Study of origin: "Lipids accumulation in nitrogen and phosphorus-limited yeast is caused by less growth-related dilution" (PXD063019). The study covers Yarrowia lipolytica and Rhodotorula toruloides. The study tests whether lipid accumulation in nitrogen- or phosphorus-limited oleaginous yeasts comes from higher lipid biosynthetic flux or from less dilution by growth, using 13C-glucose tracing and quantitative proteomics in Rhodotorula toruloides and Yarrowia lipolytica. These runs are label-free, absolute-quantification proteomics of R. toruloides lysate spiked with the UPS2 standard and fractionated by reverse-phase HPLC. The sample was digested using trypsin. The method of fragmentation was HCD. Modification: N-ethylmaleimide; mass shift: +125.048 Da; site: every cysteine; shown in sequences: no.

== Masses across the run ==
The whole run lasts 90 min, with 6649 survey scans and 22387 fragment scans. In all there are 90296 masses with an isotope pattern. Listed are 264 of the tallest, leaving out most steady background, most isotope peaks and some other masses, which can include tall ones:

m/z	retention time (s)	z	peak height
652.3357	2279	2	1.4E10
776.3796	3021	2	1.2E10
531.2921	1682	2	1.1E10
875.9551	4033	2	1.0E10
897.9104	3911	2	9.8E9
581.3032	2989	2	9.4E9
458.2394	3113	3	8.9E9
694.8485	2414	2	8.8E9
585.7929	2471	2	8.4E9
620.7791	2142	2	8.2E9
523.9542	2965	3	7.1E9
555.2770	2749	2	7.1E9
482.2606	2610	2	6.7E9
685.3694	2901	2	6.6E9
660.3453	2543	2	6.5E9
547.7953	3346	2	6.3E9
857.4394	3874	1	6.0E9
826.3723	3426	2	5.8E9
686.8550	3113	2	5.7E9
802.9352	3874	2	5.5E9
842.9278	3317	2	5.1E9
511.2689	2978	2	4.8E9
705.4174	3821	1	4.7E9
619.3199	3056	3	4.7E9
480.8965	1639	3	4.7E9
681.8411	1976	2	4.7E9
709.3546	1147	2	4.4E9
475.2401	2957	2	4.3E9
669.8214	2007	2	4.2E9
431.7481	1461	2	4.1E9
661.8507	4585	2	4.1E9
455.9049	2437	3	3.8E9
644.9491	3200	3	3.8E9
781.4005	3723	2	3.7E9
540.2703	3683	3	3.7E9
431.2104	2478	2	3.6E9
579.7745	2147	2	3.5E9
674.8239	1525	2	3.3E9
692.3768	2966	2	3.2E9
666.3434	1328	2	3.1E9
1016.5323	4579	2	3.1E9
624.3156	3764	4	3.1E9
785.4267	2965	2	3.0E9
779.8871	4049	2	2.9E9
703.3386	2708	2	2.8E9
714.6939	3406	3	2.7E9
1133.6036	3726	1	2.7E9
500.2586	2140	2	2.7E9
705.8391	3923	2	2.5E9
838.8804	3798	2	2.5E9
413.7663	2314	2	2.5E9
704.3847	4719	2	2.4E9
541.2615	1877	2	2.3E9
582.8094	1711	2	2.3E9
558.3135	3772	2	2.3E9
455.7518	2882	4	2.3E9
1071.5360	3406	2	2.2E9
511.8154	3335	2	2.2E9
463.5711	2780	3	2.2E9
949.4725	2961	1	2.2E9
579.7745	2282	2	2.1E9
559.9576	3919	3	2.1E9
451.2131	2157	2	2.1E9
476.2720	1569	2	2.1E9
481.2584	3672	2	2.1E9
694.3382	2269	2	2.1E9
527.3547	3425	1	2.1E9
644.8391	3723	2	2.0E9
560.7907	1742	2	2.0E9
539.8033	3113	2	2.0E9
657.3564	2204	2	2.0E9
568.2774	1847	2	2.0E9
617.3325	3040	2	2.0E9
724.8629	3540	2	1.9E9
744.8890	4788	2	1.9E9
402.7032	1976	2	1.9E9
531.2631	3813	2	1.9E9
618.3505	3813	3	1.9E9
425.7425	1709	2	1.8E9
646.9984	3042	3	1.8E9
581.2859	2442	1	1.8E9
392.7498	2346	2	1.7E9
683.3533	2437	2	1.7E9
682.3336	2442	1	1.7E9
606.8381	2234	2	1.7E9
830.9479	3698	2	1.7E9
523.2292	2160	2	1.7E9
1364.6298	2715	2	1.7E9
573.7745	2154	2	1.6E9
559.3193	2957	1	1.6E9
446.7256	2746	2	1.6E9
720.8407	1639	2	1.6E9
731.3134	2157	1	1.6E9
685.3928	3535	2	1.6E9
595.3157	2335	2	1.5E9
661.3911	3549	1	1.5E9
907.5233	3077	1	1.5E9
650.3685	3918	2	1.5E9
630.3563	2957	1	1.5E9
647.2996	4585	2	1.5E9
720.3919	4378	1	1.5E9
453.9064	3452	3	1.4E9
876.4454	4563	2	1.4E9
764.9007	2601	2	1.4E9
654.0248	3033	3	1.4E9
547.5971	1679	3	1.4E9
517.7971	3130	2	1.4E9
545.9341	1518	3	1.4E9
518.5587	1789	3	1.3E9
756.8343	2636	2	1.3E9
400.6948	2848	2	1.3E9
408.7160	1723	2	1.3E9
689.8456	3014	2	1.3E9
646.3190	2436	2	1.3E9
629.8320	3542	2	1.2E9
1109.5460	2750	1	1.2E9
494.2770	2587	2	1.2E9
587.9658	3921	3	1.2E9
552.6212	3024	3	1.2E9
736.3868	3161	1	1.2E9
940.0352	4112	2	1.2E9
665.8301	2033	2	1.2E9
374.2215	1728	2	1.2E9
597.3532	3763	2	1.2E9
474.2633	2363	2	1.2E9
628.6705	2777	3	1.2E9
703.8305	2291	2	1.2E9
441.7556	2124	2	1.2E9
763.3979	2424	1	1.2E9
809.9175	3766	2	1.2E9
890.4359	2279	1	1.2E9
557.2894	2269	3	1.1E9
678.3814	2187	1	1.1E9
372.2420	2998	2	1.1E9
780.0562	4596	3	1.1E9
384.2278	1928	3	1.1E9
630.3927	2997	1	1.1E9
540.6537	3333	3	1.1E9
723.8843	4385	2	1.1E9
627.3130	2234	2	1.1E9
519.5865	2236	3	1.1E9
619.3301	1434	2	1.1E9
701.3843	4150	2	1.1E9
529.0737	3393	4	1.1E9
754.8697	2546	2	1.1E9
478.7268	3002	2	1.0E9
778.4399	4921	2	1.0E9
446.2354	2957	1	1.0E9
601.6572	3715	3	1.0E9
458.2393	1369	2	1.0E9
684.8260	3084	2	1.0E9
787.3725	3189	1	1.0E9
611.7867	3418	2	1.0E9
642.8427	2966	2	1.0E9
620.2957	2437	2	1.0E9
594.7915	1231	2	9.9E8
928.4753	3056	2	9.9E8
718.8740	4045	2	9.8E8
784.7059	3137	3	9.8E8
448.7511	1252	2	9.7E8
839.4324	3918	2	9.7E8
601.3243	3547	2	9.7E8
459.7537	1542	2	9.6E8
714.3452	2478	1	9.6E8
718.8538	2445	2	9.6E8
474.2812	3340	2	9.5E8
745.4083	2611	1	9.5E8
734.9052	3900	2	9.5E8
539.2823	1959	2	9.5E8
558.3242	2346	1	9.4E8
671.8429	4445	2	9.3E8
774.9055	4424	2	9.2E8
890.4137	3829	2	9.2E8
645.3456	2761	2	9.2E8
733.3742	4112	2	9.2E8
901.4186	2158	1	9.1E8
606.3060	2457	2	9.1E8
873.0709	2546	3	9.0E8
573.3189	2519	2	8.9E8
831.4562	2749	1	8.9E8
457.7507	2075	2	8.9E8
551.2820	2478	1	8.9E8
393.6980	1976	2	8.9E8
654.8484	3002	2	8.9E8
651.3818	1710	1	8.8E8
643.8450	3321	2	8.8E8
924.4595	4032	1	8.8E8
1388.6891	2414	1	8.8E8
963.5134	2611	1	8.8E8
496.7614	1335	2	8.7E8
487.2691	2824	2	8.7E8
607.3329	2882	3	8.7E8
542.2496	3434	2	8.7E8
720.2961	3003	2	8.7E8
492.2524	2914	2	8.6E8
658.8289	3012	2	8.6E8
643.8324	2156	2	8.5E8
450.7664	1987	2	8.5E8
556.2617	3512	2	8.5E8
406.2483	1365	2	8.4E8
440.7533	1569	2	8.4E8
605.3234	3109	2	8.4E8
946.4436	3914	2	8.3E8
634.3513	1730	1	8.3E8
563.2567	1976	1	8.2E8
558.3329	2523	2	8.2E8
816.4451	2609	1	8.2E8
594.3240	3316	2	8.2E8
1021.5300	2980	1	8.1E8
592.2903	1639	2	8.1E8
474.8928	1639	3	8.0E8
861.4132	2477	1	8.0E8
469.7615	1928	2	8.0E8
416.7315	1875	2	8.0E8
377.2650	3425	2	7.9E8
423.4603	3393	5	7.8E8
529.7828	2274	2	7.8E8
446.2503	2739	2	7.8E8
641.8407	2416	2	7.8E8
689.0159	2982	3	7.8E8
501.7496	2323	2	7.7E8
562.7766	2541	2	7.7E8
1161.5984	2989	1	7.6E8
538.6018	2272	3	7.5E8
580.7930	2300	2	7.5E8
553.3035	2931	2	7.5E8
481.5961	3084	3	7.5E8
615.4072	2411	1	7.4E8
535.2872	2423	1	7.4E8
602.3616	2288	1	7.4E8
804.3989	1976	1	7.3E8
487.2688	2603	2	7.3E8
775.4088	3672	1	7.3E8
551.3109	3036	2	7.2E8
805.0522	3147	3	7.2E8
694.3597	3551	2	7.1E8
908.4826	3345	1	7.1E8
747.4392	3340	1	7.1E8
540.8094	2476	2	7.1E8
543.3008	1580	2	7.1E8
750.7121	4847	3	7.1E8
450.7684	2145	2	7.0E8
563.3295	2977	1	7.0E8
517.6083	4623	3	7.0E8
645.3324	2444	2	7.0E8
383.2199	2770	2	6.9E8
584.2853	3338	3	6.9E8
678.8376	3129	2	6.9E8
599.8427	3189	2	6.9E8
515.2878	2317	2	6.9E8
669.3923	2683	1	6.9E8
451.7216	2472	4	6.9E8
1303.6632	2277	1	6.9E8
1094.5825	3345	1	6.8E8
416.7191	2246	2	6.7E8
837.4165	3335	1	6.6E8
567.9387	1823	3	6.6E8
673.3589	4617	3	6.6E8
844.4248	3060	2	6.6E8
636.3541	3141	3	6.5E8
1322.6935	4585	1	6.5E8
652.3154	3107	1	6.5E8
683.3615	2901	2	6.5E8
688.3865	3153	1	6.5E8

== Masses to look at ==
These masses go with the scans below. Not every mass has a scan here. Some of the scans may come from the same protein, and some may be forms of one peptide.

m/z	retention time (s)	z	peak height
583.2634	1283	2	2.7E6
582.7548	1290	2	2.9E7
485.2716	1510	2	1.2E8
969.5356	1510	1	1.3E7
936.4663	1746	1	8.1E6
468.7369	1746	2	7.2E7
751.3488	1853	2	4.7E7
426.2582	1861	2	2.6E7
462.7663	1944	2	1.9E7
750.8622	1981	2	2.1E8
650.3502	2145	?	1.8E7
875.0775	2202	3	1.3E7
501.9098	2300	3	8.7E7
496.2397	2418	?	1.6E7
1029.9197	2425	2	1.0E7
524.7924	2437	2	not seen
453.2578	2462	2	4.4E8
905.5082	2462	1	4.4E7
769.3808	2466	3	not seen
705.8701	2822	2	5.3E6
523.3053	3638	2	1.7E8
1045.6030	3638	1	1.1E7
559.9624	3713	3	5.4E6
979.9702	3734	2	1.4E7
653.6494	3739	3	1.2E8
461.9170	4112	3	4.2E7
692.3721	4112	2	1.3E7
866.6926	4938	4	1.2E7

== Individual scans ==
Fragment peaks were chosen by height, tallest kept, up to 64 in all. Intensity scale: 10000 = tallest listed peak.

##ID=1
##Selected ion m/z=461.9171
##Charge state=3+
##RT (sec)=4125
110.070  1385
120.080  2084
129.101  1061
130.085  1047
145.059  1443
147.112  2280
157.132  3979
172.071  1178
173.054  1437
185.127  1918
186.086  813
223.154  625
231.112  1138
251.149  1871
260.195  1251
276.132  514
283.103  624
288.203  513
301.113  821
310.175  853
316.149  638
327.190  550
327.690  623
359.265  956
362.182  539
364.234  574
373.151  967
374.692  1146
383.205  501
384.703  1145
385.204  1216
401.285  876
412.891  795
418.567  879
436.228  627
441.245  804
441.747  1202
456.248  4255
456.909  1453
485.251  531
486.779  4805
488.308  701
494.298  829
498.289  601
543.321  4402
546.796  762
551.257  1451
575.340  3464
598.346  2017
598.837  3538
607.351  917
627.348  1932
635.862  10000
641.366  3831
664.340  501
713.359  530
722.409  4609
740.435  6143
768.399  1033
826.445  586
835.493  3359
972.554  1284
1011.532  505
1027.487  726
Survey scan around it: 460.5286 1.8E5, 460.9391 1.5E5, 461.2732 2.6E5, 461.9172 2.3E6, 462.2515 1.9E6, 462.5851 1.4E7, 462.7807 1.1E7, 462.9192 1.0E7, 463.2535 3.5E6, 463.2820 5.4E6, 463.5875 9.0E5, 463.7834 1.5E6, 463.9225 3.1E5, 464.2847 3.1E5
Proposed sequence: QFNLIDDHLLR (confidence 99%)
From: 1,4-alpha-glucan-branching enzyme (FGENESH: predicted gene_2.602, A0A0K3CA92)
Peak annotations: 110.070 imm H | 120.080 imm F | 276.132 b_2 | 288.203 y_2 | 327.190 y_5^2 | 362.182 a_3 | 373.151 b_3-NH3 | 384.703 y_6^2 | 401.285 y_3 | 441.245 y_7^2 | 485.251 b_4-H2O | 713.359 b_6-H2O | 768.399 y_6

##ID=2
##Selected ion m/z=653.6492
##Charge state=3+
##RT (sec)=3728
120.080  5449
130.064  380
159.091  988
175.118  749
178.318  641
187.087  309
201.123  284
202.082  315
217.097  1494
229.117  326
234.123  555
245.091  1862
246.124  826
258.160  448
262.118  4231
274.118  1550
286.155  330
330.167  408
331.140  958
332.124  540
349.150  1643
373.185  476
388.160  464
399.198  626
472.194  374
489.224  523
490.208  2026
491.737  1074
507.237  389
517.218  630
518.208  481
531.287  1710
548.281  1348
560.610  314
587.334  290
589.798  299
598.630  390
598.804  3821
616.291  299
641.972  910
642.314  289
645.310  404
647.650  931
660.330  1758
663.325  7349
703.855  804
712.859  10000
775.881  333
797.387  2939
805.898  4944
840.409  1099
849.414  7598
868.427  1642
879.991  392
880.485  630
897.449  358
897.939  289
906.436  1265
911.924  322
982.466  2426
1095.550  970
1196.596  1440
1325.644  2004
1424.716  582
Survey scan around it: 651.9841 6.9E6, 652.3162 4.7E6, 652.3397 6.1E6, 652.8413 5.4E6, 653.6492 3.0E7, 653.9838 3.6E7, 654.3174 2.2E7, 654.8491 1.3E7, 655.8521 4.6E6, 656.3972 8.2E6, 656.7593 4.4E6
Proposed sequence: FNSWVETLNAHEGGLER (confidence 99%)
From: 1,4-alpha-glucan-branching enzyme (FGENESH: predicted gene_2.602, A0A0K3CA92)
Peak annotations: 120.080 imm F | 159.091 imm W | 175.118 y_1 | 201.123 int VE-CO | 202.082 int NS | 229.117 int VE | 234.123 a_2 | 245.091 b_2-NH3 | 246.124 int SW-CO | 258.160 int WV-CO | 262.118 b_2 | 274.118 int SW | 286.155 int WV | 330.167 int VET | 331.140 b_3-H2O | 332.124 b_3-NH3 | 349.150 b_3 | 373.185 int SWV | 388.160 int NSW | 399.198 y_7^2 | 491.737 y_9^2 | 517.218 b_4-H2O | 518.208 b_4-NH3 | 531.287 y_5 | 548.281 y_10^2 | 589.798 y_11-H2O^2 | 598.804 y_11^2 | 616.291 b_5-H2O | 642.314 y_6-H2O | 647.650 prec-H2O^3 | 660.330 y_6 | 663.325 y_12^2 | 703.855 y_13-H2O^2 | 712.859 y_13^2 | 797.387 y_7 | 805.898 y_14^2 | 840.409 y_15-H2O^2 | 849.414 y_15^2 | 868.427 y_8 | 906.436 y_16^2 | 982.466 y_9 | 1095.550 y_10 | 1196.596 y_11 | 1325.644 y_12 | 1424.716 y_13

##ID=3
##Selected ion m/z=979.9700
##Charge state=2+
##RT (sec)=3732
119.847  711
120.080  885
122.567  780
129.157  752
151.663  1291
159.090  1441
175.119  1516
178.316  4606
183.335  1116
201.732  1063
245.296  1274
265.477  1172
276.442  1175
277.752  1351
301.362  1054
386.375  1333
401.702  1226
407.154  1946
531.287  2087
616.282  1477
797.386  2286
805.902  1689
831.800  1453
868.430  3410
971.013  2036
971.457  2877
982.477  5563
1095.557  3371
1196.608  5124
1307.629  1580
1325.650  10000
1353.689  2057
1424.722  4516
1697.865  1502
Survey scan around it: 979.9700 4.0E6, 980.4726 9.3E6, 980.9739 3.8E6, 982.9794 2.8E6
Same neutral mass as scan 2, in a different charge state and at about the same time. Recurring here: that scan's y_7, y_8, y_9, y_10, y_11, y_12, y_13 and y_14^2.
Proposed sequence: FNSWVETLNAHEGGLER (confidence 99%)
From: 1,4-alpha-glucan-branching enzyme (FGENESH: predicted gene_2.602, A0A0K3CA92)
Peak annotations: 120.080 imm F | 159.090 imm W | 175.119 y_1 | 531.287 y_5 | 616.282 b_5-H2O | 797.386 y_7 | 805.902 y_14^2 | 868.430 y_8 | 971.457 prec-NH3^2 | 982.477 y_9 | 1095.557 y_10 | 1196.608 y_11 | 1307.629 y_12-H2O | 1325.650 y_12 | 1424.722 y_13

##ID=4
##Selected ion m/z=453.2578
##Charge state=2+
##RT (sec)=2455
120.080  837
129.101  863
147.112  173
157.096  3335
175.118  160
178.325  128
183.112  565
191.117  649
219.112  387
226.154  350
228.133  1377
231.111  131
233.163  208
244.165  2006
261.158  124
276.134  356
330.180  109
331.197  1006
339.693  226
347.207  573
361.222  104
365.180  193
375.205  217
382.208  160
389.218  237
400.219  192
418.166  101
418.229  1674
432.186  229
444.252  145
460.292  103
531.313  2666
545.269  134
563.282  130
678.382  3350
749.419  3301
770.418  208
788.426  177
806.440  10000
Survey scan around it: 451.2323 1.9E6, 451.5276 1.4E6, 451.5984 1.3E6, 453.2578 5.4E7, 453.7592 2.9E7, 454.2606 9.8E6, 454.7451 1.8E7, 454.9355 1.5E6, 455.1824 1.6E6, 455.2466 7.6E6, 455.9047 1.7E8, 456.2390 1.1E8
Proposed sequence: VGAFLSSPK (confidence 99%)
From: Uncharacterized protein (FGENESH: predicted gene_1.505, A0A0K3C4S4)
Peak annotations: 120.080 imm F | 129.101 a_2 | 147.112 y_1 | 157.096 b_2 | 191.117 int AF-CO | 219.112 int AF | 226.154 y_2-H2O | 228.133 b_3 | 233.163 int FL-CO | 244.165 y_2 | 261.158 int FL | 276.134 int GAF | 331.197 y_3 | 339.693 y_6^2 | 347.207 a_4 | 375.205 b_4 | 389.218 int GAFL | 400.219 y_4-H2O | 418.229 y_4 | 444.252 prec-H2O^2 | 531.313 y_5 | 678.382 y_6 | 749.419 y_7 | 788.426 y_8-H2O | 806.440 y_8

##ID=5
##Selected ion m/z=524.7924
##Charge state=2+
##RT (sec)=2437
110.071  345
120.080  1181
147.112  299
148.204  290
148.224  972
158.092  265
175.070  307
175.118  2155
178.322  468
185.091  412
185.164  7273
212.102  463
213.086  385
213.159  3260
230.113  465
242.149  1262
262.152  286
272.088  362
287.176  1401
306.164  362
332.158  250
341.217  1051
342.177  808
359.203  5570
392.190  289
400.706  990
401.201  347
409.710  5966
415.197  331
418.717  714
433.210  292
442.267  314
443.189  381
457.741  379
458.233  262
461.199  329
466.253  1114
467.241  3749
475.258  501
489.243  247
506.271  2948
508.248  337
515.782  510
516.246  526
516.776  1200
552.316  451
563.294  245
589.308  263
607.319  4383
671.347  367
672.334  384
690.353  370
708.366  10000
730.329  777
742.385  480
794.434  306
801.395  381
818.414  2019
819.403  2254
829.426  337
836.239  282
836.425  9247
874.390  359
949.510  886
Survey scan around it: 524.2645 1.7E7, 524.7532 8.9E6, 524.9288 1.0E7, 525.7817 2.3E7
Proposed sequence: VLQTTFPSR (confidence 99%)
From: UBX domain-containing protein 1 (AAT19DRAFT_10963, A0A2S9ZYH1)
Peak annotations: 120.080 imm F | 158.092 y_1-NH3 | 175.118 y_1 | 185.091 int PS | 185.164 a_2 | 212.102 int QT-H2O | 213.159 b_2 | 230.113 int QT | 242.149 int LQ | 262.152 y_2 | 332.158 int FPS | 341.217 b_3 | 342.177 y_3-NH3 | 359.203 y_3 | 409.710 y_7-H2O^2 | 418.717 y_7^2 | 433.210 int TFPS | 442.267 b_4 | 466.253 y_8-H2O^2 | 475.258 y_8^2 | 489.243 y_4-NH3 | 506.271 y_4 | 515.782 prec-H2O^2 | 589.308 y_5-H2O | 607.319 y_5 | 690.353 y_6-H2O | 708.366 y_6 | 818.414 y_7-H2O | 819.403 y_7-NH3 | 836.425 y_7 | 949.510 y_8

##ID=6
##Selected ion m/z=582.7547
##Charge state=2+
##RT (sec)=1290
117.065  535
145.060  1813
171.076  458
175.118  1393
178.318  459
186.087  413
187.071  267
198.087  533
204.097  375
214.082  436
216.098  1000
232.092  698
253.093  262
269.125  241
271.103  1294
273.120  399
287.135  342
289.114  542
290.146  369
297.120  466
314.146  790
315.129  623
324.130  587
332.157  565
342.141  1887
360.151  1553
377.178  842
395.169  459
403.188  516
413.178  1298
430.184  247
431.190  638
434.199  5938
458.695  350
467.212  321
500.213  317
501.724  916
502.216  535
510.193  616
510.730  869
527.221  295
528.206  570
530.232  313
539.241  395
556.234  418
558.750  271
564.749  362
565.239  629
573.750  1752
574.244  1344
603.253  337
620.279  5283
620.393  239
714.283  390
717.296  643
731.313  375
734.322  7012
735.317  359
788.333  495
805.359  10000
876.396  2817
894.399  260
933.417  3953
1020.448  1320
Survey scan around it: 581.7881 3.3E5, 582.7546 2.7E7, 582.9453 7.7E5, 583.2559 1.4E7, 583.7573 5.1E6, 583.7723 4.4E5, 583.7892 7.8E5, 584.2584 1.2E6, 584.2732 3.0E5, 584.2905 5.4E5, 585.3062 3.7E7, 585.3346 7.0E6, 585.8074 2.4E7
Proposed sequence: SGSGAANWGSDR (confidence 99%)
From: mRNA 3'-end-processing protein (Rt10032_c25g6765, A0A511KQU4)
Peak annotations: 117.065 a_2 | 145.060 b_2 | 175.118 y_1 | 186.087 int AN | 198.087 int SGA-H2O | 204.097 a_3 | 214.082 b_3-H2O | 216.098 int SGA | 232.092 b_3 | 271.103 b_4-H2O | 273.120 y_2-NH3 | 287.135 int SGAA | 289.114 b_4 | 290.146 y_2 | 314.146 int GAAN | 332.157 a_5 | 342.141 b_5-H2O | 360.151 b_5 | 377.178 y_3 | 413.178 b_6-H2O | 430.184 y_8-NH3^2 | 431.190 b_6 | 434.199 y_4 | 458.695 y_9-NH3^2 | 467.212 y_9^2 | 501.724 y_10-H2O^2 | 502.216 y_10-NH3^2 | 510.730 y_10^2 | 527.221 b_7-H2O | 528.206 b_7-NH3 | 530.232 y_11-H2O^2 | 539.241 y_11^2 | 573.750 prec-H2O^2 | 574.244 prec-NH3^2 | 603.253 y_5-NH3 | 620.279 y_5 | 714.283 b_8-NH3 | 717.296 y_6-NH3 | 731.313 b_8 | 734.322 y_6 | 788.333 b_9 | 805.359 y_7 | 876.396 y_8 | 933.417 y_9 | 1020.448 y_10

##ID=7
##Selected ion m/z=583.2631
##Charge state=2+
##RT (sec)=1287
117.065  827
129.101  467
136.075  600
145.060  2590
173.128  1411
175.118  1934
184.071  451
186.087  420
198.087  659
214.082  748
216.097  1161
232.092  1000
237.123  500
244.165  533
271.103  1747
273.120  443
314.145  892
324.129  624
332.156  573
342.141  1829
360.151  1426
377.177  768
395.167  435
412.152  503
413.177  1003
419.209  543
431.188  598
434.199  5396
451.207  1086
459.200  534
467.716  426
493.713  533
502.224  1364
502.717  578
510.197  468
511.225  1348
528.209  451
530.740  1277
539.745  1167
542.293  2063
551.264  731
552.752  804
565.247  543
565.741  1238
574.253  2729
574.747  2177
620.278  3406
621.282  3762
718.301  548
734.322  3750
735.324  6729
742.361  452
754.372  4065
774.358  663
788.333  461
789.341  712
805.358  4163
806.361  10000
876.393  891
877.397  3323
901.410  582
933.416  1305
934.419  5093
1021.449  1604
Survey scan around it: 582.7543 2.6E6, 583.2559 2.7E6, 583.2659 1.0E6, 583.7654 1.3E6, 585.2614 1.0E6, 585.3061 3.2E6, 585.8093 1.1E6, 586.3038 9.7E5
Proposed sequence: SGSGAANWGSDR via the M+1 peak (confidence 90%)
From: mRNA 3'-end-processing protein (Rt10032_c25g6765, A0A511KQU4)
Peak annotations: 117.065 a_2 | 145.060 b_2 | 175.118 y_1 | 198.087 int SGA-H2O | 214.082 b_3-H2O | 216.097 int SGA | 232.092 b_3 | 271.103 b_4-H2O | 273.120 y_2-NH3 | 314.145 int GAAN | 332.156 a_5 | 342.141 b_5-H2O | 360.151 b_5 | 377.177 y_3 | 413.177 b_6-H2O | 431.188 b_6 | 434.199 y_4 | 528.209 b_7-NH3 | 620.278 y_5 | 621.282 y_5 iso1 | 734.322 y_6 | 735.324 y_6 iso1 | 788.333 b_9 | 789.341 b_9 iso1 | 805.358 y_7 | 806.361 y_7 iso1 | 876.393 y_8 | 877.397 y_8 iso1 | 933.416 y_9 | 934.419 y_9 iso1

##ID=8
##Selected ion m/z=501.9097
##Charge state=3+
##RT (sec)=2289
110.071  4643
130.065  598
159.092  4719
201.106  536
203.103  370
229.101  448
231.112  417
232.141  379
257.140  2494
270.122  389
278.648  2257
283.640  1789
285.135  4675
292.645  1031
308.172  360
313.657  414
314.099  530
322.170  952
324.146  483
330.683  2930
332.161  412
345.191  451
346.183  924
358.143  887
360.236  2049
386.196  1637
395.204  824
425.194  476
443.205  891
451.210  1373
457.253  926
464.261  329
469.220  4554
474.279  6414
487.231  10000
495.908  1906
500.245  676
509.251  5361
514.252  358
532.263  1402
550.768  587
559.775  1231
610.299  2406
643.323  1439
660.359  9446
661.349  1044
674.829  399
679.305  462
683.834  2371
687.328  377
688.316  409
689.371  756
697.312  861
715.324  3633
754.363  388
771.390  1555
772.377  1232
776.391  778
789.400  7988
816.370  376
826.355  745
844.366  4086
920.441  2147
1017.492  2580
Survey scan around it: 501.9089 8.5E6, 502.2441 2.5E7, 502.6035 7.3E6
Proposed sequence: HFTTPMEWNGRK (confidence 99%)
From: 1,4-alpha-glucan-branching enzyme (FGENESH: predicted gene_2.602, A0A0K3CA92)
Peak annotations: 110.071 imm H | 159.092 imm W | 201.106 int PM-CO | 203.103 int TT | 229.101 int PM | 257.140 a_2 | 283.640 b_5-H2O^2 | 285.135 b_2 | 292.645 b_5^2 | 322.170 y_5-NH3^2 | 330.683 y_5^2 | 358.143 int PME | 360.236 y_3 | 386.196 y_6-H2O^2 | 395.204 y_6^2 | 457.253 y_4-NH3 | 469.220 b_4-H2O | 474.279 y_4 | 487.231 b_4 | 495.908 prec-H2O^3 | 500.245 y_8-H2O^2 | 509.251 y_8^2 | 514.252 int WNGR | 550.768 y_9-H2O^2 | 559.775 y_9^2 | 610.299 y_10^2 | 660.359 y_5 | 674.829 y_11-H2O^2 | 679.305 b_11^2 | 683.834 y_11^2 | 687.328 a_6 | 697.312 b_6-H2O | 715.324 b_6 | 771.390 y_6-H2O | 772.377 y_6-NH3 | 789.400 y_6 | 816.370 a_7 | 826.355 b_7-H2O | 844.366 b_7 | 920.441 y_7 | 1017.492 y_8

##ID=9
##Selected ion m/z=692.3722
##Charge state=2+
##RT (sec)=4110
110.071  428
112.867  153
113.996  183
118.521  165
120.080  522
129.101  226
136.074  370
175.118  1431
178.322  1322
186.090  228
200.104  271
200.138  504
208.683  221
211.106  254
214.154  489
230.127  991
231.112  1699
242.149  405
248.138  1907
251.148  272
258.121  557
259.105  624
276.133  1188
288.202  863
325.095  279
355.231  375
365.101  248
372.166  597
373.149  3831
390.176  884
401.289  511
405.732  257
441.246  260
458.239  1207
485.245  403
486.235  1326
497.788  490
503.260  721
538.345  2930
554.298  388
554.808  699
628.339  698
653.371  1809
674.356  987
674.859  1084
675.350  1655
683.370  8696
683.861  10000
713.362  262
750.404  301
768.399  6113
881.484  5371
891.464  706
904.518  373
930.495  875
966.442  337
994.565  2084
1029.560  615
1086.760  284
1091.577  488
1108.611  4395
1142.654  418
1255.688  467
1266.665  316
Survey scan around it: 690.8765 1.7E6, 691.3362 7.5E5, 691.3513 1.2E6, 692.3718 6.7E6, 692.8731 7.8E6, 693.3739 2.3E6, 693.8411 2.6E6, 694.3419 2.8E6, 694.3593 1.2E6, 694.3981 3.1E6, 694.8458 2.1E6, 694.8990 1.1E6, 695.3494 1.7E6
Same neutral mass as scan 1, in a different charge state and at about the same time. Recurring here: that scan's b_2, y_2, y_3, y_6 and y_7^2.
Proposed sequence: QFNLIDDHLLR (confidence 99%)
From: 1,4-alpha-glucan-branching enzyme (FGENESH: predicted gene_2.602, A0A0K3CA92)
Peak annotations: 110.071 imm H | 120.080 imm F | 175.118 y_1 | 248.138 a_2 | 251.148 int HL | 258.121 b_2-H2O | 259.105 b_2-NH3 | 276.133 b_2 | 288.202 y_2 | 372.166 b_3-H2O | 373.149 b_3-NH3 | 390.176 b_3 | 401.289 y_3 | 441.246 y_7^2 | 485.245 b_4-H2O | 486.235 b_4-NH3 | 497.788 y_8^2 | 503.260 b_4 | 538.345 y_4 | 554.808 y_9^2 | 628.339 y_10^2 | 653.371 y_5 | 683.370 prec-H2O^2 | 683.861 prec-NH3^2 | 713.362 b_6-H2O | 768.399 y_6 | 881.484 y_7 | 994.565 y_8 | 1091.577 y_9-NH3 | 1108.611 y_9 | 1255.688 y_10

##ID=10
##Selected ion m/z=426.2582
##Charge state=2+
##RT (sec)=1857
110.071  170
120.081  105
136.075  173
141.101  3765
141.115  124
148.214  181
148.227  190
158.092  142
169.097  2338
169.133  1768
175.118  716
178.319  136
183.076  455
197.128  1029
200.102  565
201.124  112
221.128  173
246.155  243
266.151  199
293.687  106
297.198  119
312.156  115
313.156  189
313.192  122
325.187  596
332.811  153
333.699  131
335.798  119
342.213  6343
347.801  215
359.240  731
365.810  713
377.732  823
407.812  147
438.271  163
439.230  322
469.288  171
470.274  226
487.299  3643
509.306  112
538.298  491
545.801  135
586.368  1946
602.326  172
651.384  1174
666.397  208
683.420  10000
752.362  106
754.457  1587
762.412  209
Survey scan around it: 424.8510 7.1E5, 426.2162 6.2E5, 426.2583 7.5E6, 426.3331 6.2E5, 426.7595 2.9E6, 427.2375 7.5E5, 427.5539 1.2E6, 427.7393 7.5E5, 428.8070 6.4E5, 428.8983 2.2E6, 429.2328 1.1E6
Proposed sequence: PAPVQIAR (confidence 99%)
From: RHTO0S24e01222g1_1 (RHTO0S_24e01222g, A0A061BQ75)
Peak annotations: 141.101 a_2 | 158.092 y_1-NH3 | 169.097 b_2 | 169.133 int PV-CO | 175.118 y_1 | 197.128 int PV | 246.155 y_2 | 266.151 b_3 | 293.687 y_5^2 | 325.187 int PVQ | 333.699 y_6-NH3^2 | 342.213 y_6^2 | 359.240 y_3 | 377.732 y_7^2 | 438.271 int PVQI | 469.288 y_4-H2O | 470.274 y_4-NH3 | 487.299 y_4 | 509.306 int PVQIA | 586.368 y_5 | 666.397 y_6-NH3 | 683.420 y_6 | 754.457 y_7

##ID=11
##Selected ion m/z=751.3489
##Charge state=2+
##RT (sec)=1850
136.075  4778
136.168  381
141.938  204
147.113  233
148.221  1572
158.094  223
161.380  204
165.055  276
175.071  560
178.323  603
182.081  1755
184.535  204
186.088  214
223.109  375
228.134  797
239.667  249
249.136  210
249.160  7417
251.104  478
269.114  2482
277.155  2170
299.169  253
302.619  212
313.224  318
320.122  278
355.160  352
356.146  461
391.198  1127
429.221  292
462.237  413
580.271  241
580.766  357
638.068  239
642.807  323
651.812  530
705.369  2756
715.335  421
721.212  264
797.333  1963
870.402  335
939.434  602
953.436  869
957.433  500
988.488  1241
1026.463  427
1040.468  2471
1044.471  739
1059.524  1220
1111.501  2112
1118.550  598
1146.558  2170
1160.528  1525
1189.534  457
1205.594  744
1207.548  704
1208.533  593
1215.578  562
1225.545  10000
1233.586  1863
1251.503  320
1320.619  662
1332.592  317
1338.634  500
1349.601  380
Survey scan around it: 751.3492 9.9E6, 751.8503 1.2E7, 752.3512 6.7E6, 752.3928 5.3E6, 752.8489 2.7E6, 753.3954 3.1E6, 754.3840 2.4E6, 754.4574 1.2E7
Proposed sequence: YINASRPGEASSSY (confidence 99%)
From: UBX domain-containing protein 1 (AAT19DRAFT_10963, A0A2S9ZYH1)
Peak annotations: 136.075 imm Y | 158.094 int NA-CO | 175.071 int SS | 182.081 y_1 | 186.088 int NA | 228.134 int IN | 249.160 a_2 | 251.104 y_2-H2O | 269.114 y_2 | 277.155 b_2 | 355.160 int PGEA | 356.146 y_3 | 391.198 b_3 | 429.221 int NASR | 462.237 b_4 | 651.812 b_13-H2O^2 | 705.369 b_6 | 797.333 y_8 | 953.436 y_9 | 988.488 b_9 | 1040.468 y_10 | 1059.524 b_10 | 1111.501 y_11 | 1146.558 b_11 | 1205.594 a_12 | 1207.548 y_12-H2O | 1215.578 b_12-H2O | 1225.545 y_12 | 1233.586 b_12 | 1320.619 b_13 | 1338.634 y_13

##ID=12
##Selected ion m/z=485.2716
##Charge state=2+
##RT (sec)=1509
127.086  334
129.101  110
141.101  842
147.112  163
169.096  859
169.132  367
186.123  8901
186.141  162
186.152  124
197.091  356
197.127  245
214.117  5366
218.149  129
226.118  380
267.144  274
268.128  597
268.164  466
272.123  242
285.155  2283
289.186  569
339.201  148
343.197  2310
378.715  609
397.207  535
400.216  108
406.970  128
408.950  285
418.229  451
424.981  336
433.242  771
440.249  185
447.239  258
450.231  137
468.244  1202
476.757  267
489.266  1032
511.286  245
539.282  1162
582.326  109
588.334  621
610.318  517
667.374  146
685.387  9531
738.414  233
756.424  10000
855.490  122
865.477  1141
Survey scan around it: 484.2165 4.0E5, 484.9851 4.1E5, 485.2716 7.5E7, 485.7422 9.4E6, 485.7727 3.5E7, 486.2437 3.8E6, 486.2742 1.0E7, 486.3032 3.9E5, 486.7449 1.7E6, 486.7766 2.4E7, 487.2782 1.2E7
Proposed sequence: NVAPVAEAAK (confidence 99%)
From: Uncharacterized protein (FGENESH: predicted gene_1.505, A0A0K3C4S4)
Peak annotations: 129.101 y_1-H2O | 141.101 int AP-CO | 147.112 y_1 | 169.096 int AP | 169.132 int PV-CO | 186.123 a_2 | 197.091 b_2-NH3 | 197.127 int PV | 214.117 b_2 | 218.149 y_2 | 267.144 b_3-H2O | 268.128 b_3-NH3 | 268.164 int VAP | 272.123 int AEA | 285.155 b_3 | 289.186 y_3 | 339.201 int APVA | 343.197 y_7^2 | 378.715 y_8^2 | 397.207 int PVAE | 400.216 y_4-H2O | 418.229 y_4 | 468.244 int PVAEA | 476.757 prec-NH3^2 | 489.266 y_5 | 539.282 int PVAEAA | 588.334 y_6 | 667.374 y_7-H2O | 685.387 y_7 | 738.414 y_8-H2O | 756.424 y_8 | 855.490 y_9

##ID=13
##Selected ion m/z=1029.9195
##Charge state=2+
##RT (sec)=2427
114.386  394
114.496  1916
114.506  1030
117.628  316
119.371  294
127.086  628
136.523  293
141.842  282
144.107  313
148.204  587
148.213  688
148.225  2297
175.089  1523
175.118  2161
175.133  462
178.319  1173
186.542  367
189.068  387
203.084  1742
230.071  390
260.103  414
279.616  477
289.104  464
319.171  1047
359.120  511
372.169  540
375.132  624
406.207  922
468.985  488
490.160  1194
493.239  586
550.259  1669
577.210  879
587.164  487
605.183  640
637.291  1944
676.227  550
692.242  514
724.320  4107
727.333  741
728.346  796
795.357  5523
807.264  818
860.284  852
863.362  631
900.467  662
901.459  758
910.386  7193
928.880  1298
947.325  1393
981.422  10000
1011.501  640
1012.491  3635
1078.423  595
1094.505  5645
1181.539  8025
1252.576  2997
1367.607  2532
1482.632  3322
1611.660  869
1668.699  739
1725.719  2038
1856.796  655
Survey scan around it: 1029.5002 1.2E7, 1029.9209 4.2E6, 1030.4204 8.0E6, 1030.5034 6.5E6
Proposed sequence: AMMGGEDDASLADASSGSSGSR (confidence 99%)
From: Uncharacterized protein (FGENESH: predicted gene_12.83, A0A0K3CMY3)
Peak annotations: 175.089 a_2 | 175.118 y_1 | 189.068 int MG | 203.084 b_2 | 319.171 y_3 | 359.120 int GGED | 375.132 int MGGE | 406.207 y_4 | 493.239 y_5 | 550.259 y_6 | 577.210 b_6 | 637.291 y_7 | 692.242 b_7 | 724.320 y_8 | 795.357 y_9 | 807.264 b_8 | 860.284 b_9-H2O | 863.362 y_19^2 | 910.386 y_10 | 928.880 y_20^2 | 947.325 b_10-H2O | 981.422 y_11 | 1078.423 b_11 | 1094.505 y_12 | 1181.539 y_13 | 1252.576 y_14 | 1367.607 y_15 | 1482.632 y_16 | 1611.660 y_17 | 1668.699 y_18 | 1725.719 y_19

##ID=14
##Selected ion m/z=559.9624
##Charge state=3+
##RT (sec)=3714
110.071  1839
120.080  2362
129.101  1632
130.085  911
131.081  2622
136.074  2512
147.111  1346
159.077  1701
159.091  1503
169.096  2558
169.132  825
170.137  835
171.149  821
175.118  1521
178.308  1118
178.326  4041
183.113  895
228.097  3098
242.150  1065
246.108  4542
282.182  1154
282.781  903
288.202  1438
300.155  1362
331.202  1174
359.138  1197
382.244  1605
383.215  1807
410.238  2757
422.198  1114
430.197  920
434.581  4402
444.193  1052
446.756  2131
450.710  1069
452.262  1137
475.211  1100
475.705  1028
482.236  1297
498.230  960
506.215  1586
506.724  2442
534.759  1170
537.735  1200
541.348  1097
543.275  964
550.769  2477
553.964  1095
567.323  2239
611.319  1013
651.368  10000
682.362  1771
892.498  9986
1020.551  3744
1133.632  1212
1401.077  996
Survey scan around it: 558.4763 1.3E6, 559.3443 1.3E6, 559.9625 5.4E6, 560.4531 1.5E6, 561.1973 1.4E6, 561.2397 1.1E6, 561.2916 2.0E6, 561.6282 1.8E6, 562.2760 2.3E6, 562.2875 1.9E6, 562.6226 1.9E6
Proposed sequence: SASMPALGAPIALDHAR (confidence 99%)
From: Uncharacterized protein (FGENESH: predicted gene_12.83, A0A0K3CMY3)
Peak annotations: 110.071 imm H | 131.081 a_2 | 159.077 b_2 | 169.096 int PA | 175.118 y_1 | 228.097 b_3-H2O | 242.150 int ALG | 246.108 b_3 | 282.182 int PAL | 300.155 int ALD | 359.138 b_4-H2O | 383.215 y_3 | 410.238 int PALGA | 446.756 y_8^2 | 553.964 prec-H2O^3 | 567.323 y_11^2 | 611.319 y_5 | 651.368 y_13^2 | 682.362 y_6 | 892.498 y_8 | 1020.551 y_10 | 1133.632 y_11

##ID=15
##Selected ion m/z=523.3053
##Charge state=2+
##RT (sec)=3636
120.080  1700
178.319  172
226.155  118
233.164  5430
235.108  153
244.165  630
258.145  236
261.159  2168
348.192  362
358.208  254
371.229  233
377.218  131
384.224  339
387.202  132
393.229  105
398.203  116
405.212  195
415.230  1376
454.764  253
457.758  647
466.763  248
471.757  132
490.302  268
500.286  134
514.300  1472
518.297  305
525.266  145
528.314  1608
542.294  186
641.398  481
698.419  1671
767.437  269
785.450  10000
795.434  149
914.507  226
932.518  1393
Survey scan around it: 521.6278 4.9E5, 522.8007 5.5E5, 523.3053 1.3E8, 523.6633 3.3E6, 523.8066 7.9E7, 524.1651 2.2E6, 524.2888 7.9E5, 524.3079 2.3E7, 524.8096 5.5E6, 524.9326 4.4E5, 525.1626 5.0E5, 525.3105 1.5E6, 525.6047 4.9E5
Proposed sequence: LFSGLIGNPK (confidence 99%)
From: UBX domain-containing protein 1 (AAT19DRAFT_10963, A0A2S9ZYH1)
Peak annotations: 120.080 imm F | 226.155 y_2-H2O | 233.164 a_2 | 235.108 int FS | 244.165 y_2 | 258.145 int SGL | 261.159 b_2 | 348.192 b_3 | 358.208 y_3 | 371.229 int SGLI | 377.218 a_4 | 384.224 y_8-H2O^2 | 387.202 b_4-H2O | 393.229 y_8^2 | 398.203 y_4-NH3 | 405.212 b_4 | 415.230 y_4 | 457.758 y_9-H2O^2 | 466.763 y_9^2 | 490.302 a_5 | 500.286 b_5-H2O | 514.300 prec-H2O^2 | 518.297 b_5 | 528.314 y_5 | 641.398 y_6 | 698.419 y_7 | 767.437 y_8-H2O | 785.450 y_8 | 914.507 y_9-H2O | 932.518 y_9

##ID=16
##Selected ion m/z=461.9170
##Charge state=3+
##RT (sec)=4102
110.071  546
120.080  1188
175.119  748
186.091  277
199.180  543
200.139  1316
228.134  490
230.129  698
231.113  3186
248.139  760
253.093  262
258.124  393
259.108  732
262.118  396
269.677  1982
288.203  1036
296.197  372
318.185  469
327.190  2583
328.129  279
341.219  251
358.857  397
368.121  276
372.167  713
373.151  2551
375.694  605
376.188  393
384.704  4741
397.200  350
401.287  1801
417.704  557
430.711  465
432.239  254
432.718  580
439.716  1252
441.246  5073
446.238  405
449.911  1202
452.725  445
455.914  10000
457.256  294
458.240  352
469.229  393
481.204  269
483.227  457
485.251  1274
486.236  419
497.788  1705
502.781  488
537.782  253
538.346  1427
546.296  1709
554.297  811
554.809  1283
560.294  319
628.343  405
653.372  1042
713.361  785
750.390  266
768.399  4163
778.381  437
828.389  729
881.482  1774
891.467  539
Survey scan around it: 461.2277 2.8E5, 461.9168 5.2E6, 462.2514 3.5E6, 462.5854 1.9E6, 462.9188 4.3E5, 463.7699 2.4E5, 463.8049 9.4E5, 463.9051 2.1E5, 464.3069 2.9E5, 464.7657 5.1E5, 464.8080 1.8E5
Same precursor as scan 1 and at about the same time. Recurring here: that scan's y_2, y_3, y_5^2, y_6, y_6^2 and y_7^2.
Proposed sequence: QFNLIDDHLLR (confidence 99%)
From: 1,4-alpha-glucan-branching enzyme (FGENESH: predicted gene_2.602, A0A0K3CA92)
Peak annotations: 110.071 imm H | 120.080 imm F | 175.119 y_1 | 200.139 int NL-CO | 228.134 int NL | 248.139 a_2 | 253.093 int DH | 258.124 b_2-H2O | 259.108 b_2-NH3 | 262.118 int FN | 269.677 y_4^2 | 288.203 y_2 | 318.185 y_5-H2O^2 | 327.190 y_5^2 | 341.219 int NLI | 368.121 int DDH | 372.167 b_3-H2O | 373.151 b_3-NH3 | 375.694 y_6-H2O^2 | 376.188 y_6-NH3^2 | 384.704 y_6^2 | 401.287 y_3 | 432.239 y_7-H2O^2 | 441.246 y_7^2 | 455.914 prec-H2O^3 | 481.204 int IDDH | 483.227 b_8-H2O^2 | 485.251 b_4-H2O | 486.236 b_4-NH3 | 497.788 y_8^2 | 538.346 y_4 | 546.296 y_9-NH3^2 | 554.809 y_9^2 | 628.343 y_10^2 | 653.372 y_5 | 713.361 b_6-H2O | 750.390 y_6-H2O | 768.399 y_6 | 828.389 b_7-H2O | 881.482 y_7

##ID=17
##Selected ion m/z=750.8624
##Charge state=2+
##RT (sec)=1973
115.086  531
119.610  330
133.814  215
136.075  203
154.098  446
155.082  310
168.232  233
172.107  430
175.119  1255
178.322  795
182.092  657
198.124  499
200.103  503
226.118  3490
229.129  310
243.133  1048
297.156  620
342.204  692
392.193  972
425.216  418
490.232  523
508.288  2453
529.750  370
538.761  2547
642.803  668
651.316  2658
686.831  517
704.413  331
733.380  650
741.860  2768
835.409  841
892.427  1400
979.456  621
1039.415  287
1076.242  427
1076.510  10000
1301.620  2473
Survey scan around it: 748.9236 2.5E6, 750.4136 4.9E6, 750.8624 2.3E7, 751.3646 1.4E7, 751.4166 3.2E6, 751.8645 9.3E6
Proposed sequence: QAPQPSGPFTGSGNR (confidence 99%)
From: UBX domain-containing protein 1 (AAT19DRAFT_10963, A0A2S9ZYH1)
Peak annotations: 155.082 int GP | 172.107 a_2 | 175.119 y_1 | 182.092 b_2-H2O | 198.124 int PQ-CO | 200.103 b_2 | 226.118 int PQ | 297.156 b_3 | 425.216 b_4 | 490.232 y_5 | 529.750 y_11-H2O^2 | 538.761 y_11^2 | 642.803 y_13-NH3^2 | 651.316 y_13^2 | 686.831 y_14^2 | 741.860 prec-H2O^2 | 835.409 y_8 | 892.427 y_9 | 979.456 y_10 | 1076.510 y_11 | 1301.620 y_13

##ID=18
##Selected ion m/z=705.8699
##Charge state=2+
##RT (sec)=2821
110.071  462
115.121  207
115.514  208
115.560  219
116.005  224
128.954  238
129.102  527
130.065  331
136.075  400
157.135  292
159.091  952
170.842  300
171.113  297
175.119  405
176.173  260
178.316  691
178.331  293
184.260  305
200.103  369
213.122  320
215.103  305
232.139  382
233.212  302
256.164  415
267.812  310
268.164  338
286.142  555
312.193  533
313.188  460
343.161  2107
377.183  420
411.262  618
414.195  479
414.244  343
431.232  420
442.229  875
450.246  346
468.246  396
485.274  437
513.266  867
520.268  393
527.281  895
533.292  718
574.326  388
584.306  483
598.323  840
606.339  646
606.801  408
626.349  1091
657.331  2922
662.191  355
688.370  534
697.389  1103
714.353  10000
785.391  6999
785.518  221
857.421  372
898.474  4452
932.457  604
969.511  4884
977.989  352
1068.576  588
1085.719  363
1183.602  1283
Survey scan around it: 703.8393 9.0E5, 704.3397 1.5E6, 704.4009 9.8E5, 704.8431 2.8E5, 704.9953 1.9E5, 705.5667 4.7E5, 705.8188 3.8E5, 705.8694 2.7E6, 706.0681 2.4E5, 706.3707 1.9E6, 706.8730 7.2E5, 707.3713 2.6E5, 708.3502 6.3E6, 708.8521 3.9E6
Proposed sequence: GAVDVALAGPAQEGR (confidence 99%)
From: Uncharacterized protein (FGENESH: predicted gene_12.83, A0A0K3CMY3)
Peak annotations: 171.113 int AV | 175.119 y_1 | 200.103 int AQ | 215.103 int VD | 232.139 y_2 | 256.164 int ALA | 286.142 int AVD | 313.188 int ALAG | 343.161 b_4 | 442.229 b_5 | 485.274 a_6 | 513.266 b_6 | 626.349 b_7 | 657.331 y_6 | 697.389 b_8 | 714.353 y_7 | 785.391 y_8 | 898.474 y_9 | 969.511 y_10 | 1068.576 y_11 | 1183.602 y_12

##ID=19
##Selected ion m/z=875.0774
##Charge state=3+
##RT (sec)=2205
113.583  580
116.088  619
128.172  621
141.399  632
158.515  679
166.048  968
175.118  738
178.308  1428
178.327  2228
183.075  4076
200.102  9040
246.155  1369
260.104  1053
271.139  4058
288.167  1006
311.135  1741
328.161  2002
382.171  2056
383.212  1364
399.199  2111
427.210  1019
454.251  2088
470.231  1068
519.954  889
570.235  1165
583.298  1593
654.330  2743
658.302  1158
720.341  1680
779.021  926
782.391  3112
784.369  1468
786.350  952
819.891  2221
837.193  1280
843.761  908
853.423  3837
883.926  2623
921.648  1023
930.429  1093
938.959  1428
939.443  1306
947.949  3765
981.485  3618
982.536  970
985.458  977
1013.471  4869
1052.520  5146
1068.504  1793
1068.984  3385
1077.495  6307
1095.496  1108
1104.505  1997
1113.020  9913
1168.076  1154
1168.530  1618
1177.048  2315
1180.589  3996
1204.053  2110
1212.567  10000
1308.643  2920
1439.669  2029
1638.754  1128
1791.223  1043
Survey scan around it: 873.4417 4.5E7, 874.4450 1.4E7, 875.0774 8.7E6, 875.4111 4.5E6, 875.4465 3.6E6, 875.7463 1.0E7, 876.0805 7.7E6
Proposed sequence: AQAQAQMQQAQMQQAQAQAEAHAR (confidence 99%)
From: BY PROTMAP: gi|647398612|emb|CDR42669.1| RHTO0S07e02762g2_1 [Rhodosporidium toruloides] (FGENESH: predicted gene_7.59, A0A0K3CFU7)
Peak annotations: 175.118 y_1 | 183.075 b_2-NH3 | 200.102 b_2 | 246.155 y_2 | 260.104 int QM | 271.139 b_3 | 328.161 int QAQ | 382.171 b_4-NH3 | 383.212 y_3 | 399.199 b_4 | 427.210 y_8^2 | 454.251 y_4 | 470.231 b_5 | 583.298 y_5 | 654.330 y_6 | 720.341 y_13^2 | 782.391 y_7 | 784.369 y_14^2 | 819.891 y_15^2 | 853.423 y_8 | 883.926 y_16^2 | 938.959 y_17-H2O^2 | 939.443 y_17-NH3^2 | 947.949 y_17^2 | 981.485 y_9 | 985.458 b_9 | 1013.471 y_18^2 | 1052.520 y_10 | 1068.504 y_19-H2O^2 | 1068.984 y_19-NH3^2 | 1077.495 y_19^2 | 1104.505 y_20-NH3^2 | 1113.020 y_20^2 | 1168.530 y_21-NH3^2 | 1177.048 y_21^2 | 1180.589 y_11 | 1204.053 y_22-NH3^2 | 1212.567 y_22^2 | 1308.643 y_12 | 1439.669 y_13 | 1638.754 y_15

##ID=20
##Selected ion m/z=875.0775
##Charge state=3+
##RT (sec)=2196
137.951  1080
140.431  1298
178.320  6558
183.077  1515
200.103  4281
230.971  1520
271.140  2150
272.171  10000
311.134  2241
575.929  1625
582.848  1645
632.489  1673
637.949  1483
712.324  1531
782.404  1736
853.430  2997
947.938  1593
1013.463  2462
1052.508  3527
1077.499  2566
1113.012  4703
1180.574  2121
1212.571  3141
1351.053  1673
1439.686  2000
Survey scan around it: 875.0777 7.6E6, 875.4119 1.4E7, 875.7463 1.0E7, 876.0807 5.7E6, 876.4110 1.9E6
Same precursor as scan 19 and at about the same time. Recurring here: that scan's y_10, y_11, y_13, y_17^2, y_18^2, y_19^2, y_20^2 and y_22^2.
Proposed sequence: AQAQAQMQQAQMQQAQAQAEAHAR (confidence 90%)
From: BY PROTMAP: gi|647398612|emb|CDR42669.1| RHTO0S07e02762g2_1 [Rhodosporidium toruloides] (FGENESH: predicted gene_7.59, A0A0K3CFU7)
Peak annotations: 183.077 b_2-NH3 | 200.103 b_2 | 271.140 b_3 | 782.404 y_7 | 853.430 y_8 | 947.938 y_17^2 | 1013.463 y_18^2 | 1052.508 y_10 | 1077.499 y_19^2 | 1113.012 y_20^2 | 1180.574 y_11 | 1212.571 y_22^2 | 1439.686 y_13

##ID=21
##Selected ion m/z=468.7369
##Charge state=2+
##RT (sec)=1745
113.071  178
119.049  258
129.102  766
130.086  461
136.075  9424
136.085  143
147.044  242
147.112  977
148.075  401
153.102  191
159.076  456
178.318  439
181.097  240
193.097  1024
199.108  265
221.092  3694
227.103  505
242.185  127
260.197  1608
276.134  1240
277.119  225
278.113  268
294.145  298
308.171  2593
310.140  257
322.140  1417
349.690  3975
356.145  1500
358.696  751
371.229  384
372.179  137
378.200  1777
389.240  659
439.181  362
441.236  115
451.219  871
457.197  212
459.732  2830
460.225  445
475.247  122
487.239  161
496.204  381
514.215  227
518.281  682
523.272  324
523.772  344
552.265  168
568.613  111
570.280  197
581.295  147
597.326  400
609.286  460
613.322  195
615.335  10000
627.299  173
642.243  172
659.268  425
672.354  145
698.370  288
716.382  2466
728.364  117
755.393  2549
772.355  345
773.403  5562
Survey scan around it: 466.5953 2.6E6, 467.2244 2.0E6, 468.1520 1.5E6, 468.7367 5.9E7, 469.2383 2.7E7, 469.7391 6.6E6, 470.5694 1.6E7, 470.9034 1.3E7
Proposed sequence: YGTPEELK (confidence 99%)
From: 1,4-alpha-glucan-branching enzyme (FGENESH: predicted gene_2.602, A0A0K3CA92)
Peak annotations: 129.102 y_1-H2O | 130.086 y_1-NH3 | 136.075 imm Y | 147.112 y_1 | 159.076 int GT | 181.097 int TP-H2O | 193.097 a_2 | 199.108 int TP | 221.092 b_2 | 227.103 int PE | 242.185 y_2-H2O | 260.197 y_2 | 294.145 a_3 | 308.171 y_5^2 | 322.140 b_3 | 349.690 y_6-H2O^2 | 356.145 int PEE | 358.696 y_6^2 | 371.229 y_3-H2O | 372.179 int EEL | 378.200 y_7-H2O^2 | 389.240 y_3 | 459.732 prec-H2O^2 | 460.225 prec-NH3^2 | 518.281 y_4 | 597.326 y_5-H2O | 615.335 y_5 | 659.268 b_6-H2O | 698.370 y_6-H2O | 716.382 y_6 | 755.393 y_7-H2O | 772.355 b_7-H2O | 773.403 y_7

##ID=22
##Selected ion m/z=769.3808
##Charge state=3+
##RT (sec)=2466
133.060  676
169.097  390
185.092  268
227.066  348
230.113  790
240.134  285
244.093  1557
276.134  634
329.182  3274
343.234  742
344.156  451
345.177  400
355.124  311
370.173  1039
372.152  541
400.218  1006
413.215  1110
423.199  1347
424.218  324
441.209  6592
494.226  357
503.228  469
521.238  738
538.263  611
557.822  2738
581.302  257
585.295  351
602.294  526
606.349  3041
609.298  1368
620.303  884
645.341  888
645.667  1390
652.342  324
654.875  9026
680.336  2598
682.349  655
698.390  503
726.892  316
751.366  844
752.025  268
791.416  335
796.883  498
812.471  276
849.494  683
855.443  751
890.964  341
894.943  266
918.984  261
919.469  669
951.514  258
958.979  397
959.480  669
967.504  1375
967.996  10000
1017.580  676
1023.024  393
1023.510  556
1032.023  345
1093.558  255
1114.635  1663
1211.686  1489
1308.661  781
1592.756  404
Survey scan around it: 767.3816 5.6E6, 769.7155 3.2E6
Proposed sequence: DQQPGAQQ(+0.98)NQQGGRPMAGLPVK (confidence 60%); DQQPGAQQN(+0.98)QQGGRPMAGLPVK (confidence 10%); DQQPGAQ(+0.98)QNQQGGRPMAGLPVK (confidence 5%)
Same sequence; the site is what is uncertain.
From: BY PROTMAP: gi|472583454|gb|EMS21087.1| RRM domain-containing protein [Rhodosporidium toruloides NP11] gi|647396813|emb|CDR39386.1| RHTO0S04e04610g1_1 [Rhodosporidium toruloides] (FGENESH: predicted gene_9.169, A0A0K3CJX6), if the peptide is right
Peak annotations (first sequence): 227.066 b_2-NH3 | 244.093 b_2 | 343.234 y_3 | 344.156 a_3 | 355.124 b_3-NH3 | 372.152 b_3 | 645.667 y_19^3 | 698.390 y_7-NH3 | 726.892 y_14^2 | 791.416 y_15^2 | 812.471 y_8 | 855.443 y_16^2 | 890.964 y_17^2 | 919.469 y_18^2 | 959.480 y_19-NH3^2 | 967.996 y_19^2 | 1023.510 y_20-NH3^2 | 1032.023 y_20^2

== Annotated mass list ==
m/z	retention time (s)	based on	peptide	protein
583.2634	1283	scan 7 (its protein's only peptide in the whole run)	SGSGAANWGSDR via the M+1 peak	mRNA 3'-end-processing protein (A0A511KQU4) (rests on one peptide)
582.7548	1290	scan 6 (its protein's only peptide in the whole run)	SGSGAANWGSDR	mRNA 3'-end-processing protein (A0A511KQU4) (rests on one peptide)
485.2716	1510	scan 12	NVAPVAEAAK	Uncharacterized protein (A0A0K3C4S4)
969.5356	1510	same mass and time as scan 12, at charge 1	NVAPVAEAAK	Uncharacterized protein (A0A0K3C4S4)
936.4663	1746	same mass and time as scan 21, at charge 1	YGTPEELK	1,4-alpha-glucan-branching enzyme (A0A0K3CA92)
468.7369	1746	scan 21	YGTPEELK	1,4-alpha-glucan-branching enzyme (A0A0K3CA92)
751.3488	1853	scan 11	YINASRPGEASSSY	UBX domain-containing protein 1 (A0A2S9ZYH1)
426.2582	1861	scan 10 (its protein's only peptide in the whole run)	PAPVQIAR	RHTO0S24e01222g1_1 (A0A061BQ75) (rests on one peptide)
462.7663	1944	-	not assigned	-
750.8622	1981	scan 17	QAPQPSGPFTGSGNR	UBX domain-containing protein 1 (A0A2S9ZYH1)
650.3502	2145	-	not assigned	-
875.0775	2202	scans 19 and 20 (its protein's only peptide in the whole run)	AQAQAQMQQAQMQQAQAQAEAHAR	BY PROTMAP: gi|647398612|emb|CDR42669.1| RHTO0S07e02762g2_1 [Rhodosporidium toruloides] (A0A0K3CFU7) (rests on one peptide)
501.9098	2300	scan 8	HFTTPMEWNGRK	1,4-alpha-glucan-branching enzyme (A0A0K3CA92)
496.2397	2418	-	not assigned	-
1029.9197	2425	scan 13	AMMGGEDDASLADASSGSSGSR	Uncharacterized protein (A0A0K3CMY3)
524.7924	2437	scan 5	VLQTTFPSR	UBX domain-containing protein 1 (A0A2S9ZYH1)
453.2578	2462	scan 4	VGAFLSSPK	Uncharacterized protein (A0A0K3C4S4)
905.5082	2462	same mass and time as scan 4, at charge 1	VGAFLSSPK	Uncharacterized protein (A0A0K3C4S4)
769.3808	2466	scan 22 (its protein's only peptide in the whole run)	DQQPGAQQ(+0.98)NQQGGRPMAGLPVK (uncertain)	BY PROTMAP: gi|472583454|gb|EMS21087.1| RRM domain-containing protein [Rhodosporidium toruloides NP11] gi|647396813|emb|CDR39386.1| RHTO0S04e04610g1_1 [Rhodosporidium toruloides] (A0A0K3CJX6), if the peptide is right (rests on one peptide)
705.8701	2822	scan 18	GAVDVALAGPAQEGR	Uncharacterized protein (A0A0K3CMY3)
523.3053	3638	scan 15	LFSGLIGNPK	UBX domain-containing protein 1 (A0A2S9ZYH1)
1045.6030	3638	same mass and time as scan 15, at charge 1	LFSGLIGNPK	UBX domain-containing protein 1 (A0A2S9ZYH1)
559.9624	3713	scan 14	SASMPALGAPIALDHAR	Uncharacterized protein (A0A0K3CMY3)
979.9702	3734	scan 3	FNSWVETLNAHEGGLER	1,4-alpha-glucan-branching enzyme (A0A0K3CA92)
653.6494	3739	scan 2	FNSWVETLNAHEGGLER	1,4-alpha-glucan-branching enzyme (A0A0K3CA92)
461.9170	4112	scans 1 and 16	QFNLIDDHLLR	1,4-alpha-glucan-branching enzyme (A0A0K3CA92)
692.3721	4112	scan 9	QFNLIDDHLLR	1,4-alpha-glucan-branching enzyme (A0A0K3CA92)
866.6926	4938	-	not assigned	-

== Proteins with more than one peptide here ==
- Scans 1, 2, 3, 8, 9, 16 and 21: 4 peptides of 1,4-alpha-glucan-branching enzyme (FGENESH: predicted gene_2.602, A0A0K3CA92). These scans cover residues 44-60, 258-265, 562-572 and 665-676 of its 693 residues.
- Scans 4 and 12: 2 peptides of Uncharacterized protein (FGENESH: predicted gene_1.505, A0A0K3C4S4). These scans cover residues 291-299 and 341-350 of its 380 residues.
- Scans 5, 11, 15 and 17: 4 peptides of UBX domain-containing protein 1 (AAT19DRAFT_10963, A0A2S9ZYH1). These scans cover residues 318-332, 358-367 and 435-457 of its 481 residues.
- Scans 13, 14 and 18: 3 peptides of Uncharacterized protein (FGENESH: predicted gene_12.83, A0A0K3CMY3). These scans cover residues 399-435 and 508-524 of its 565 residues.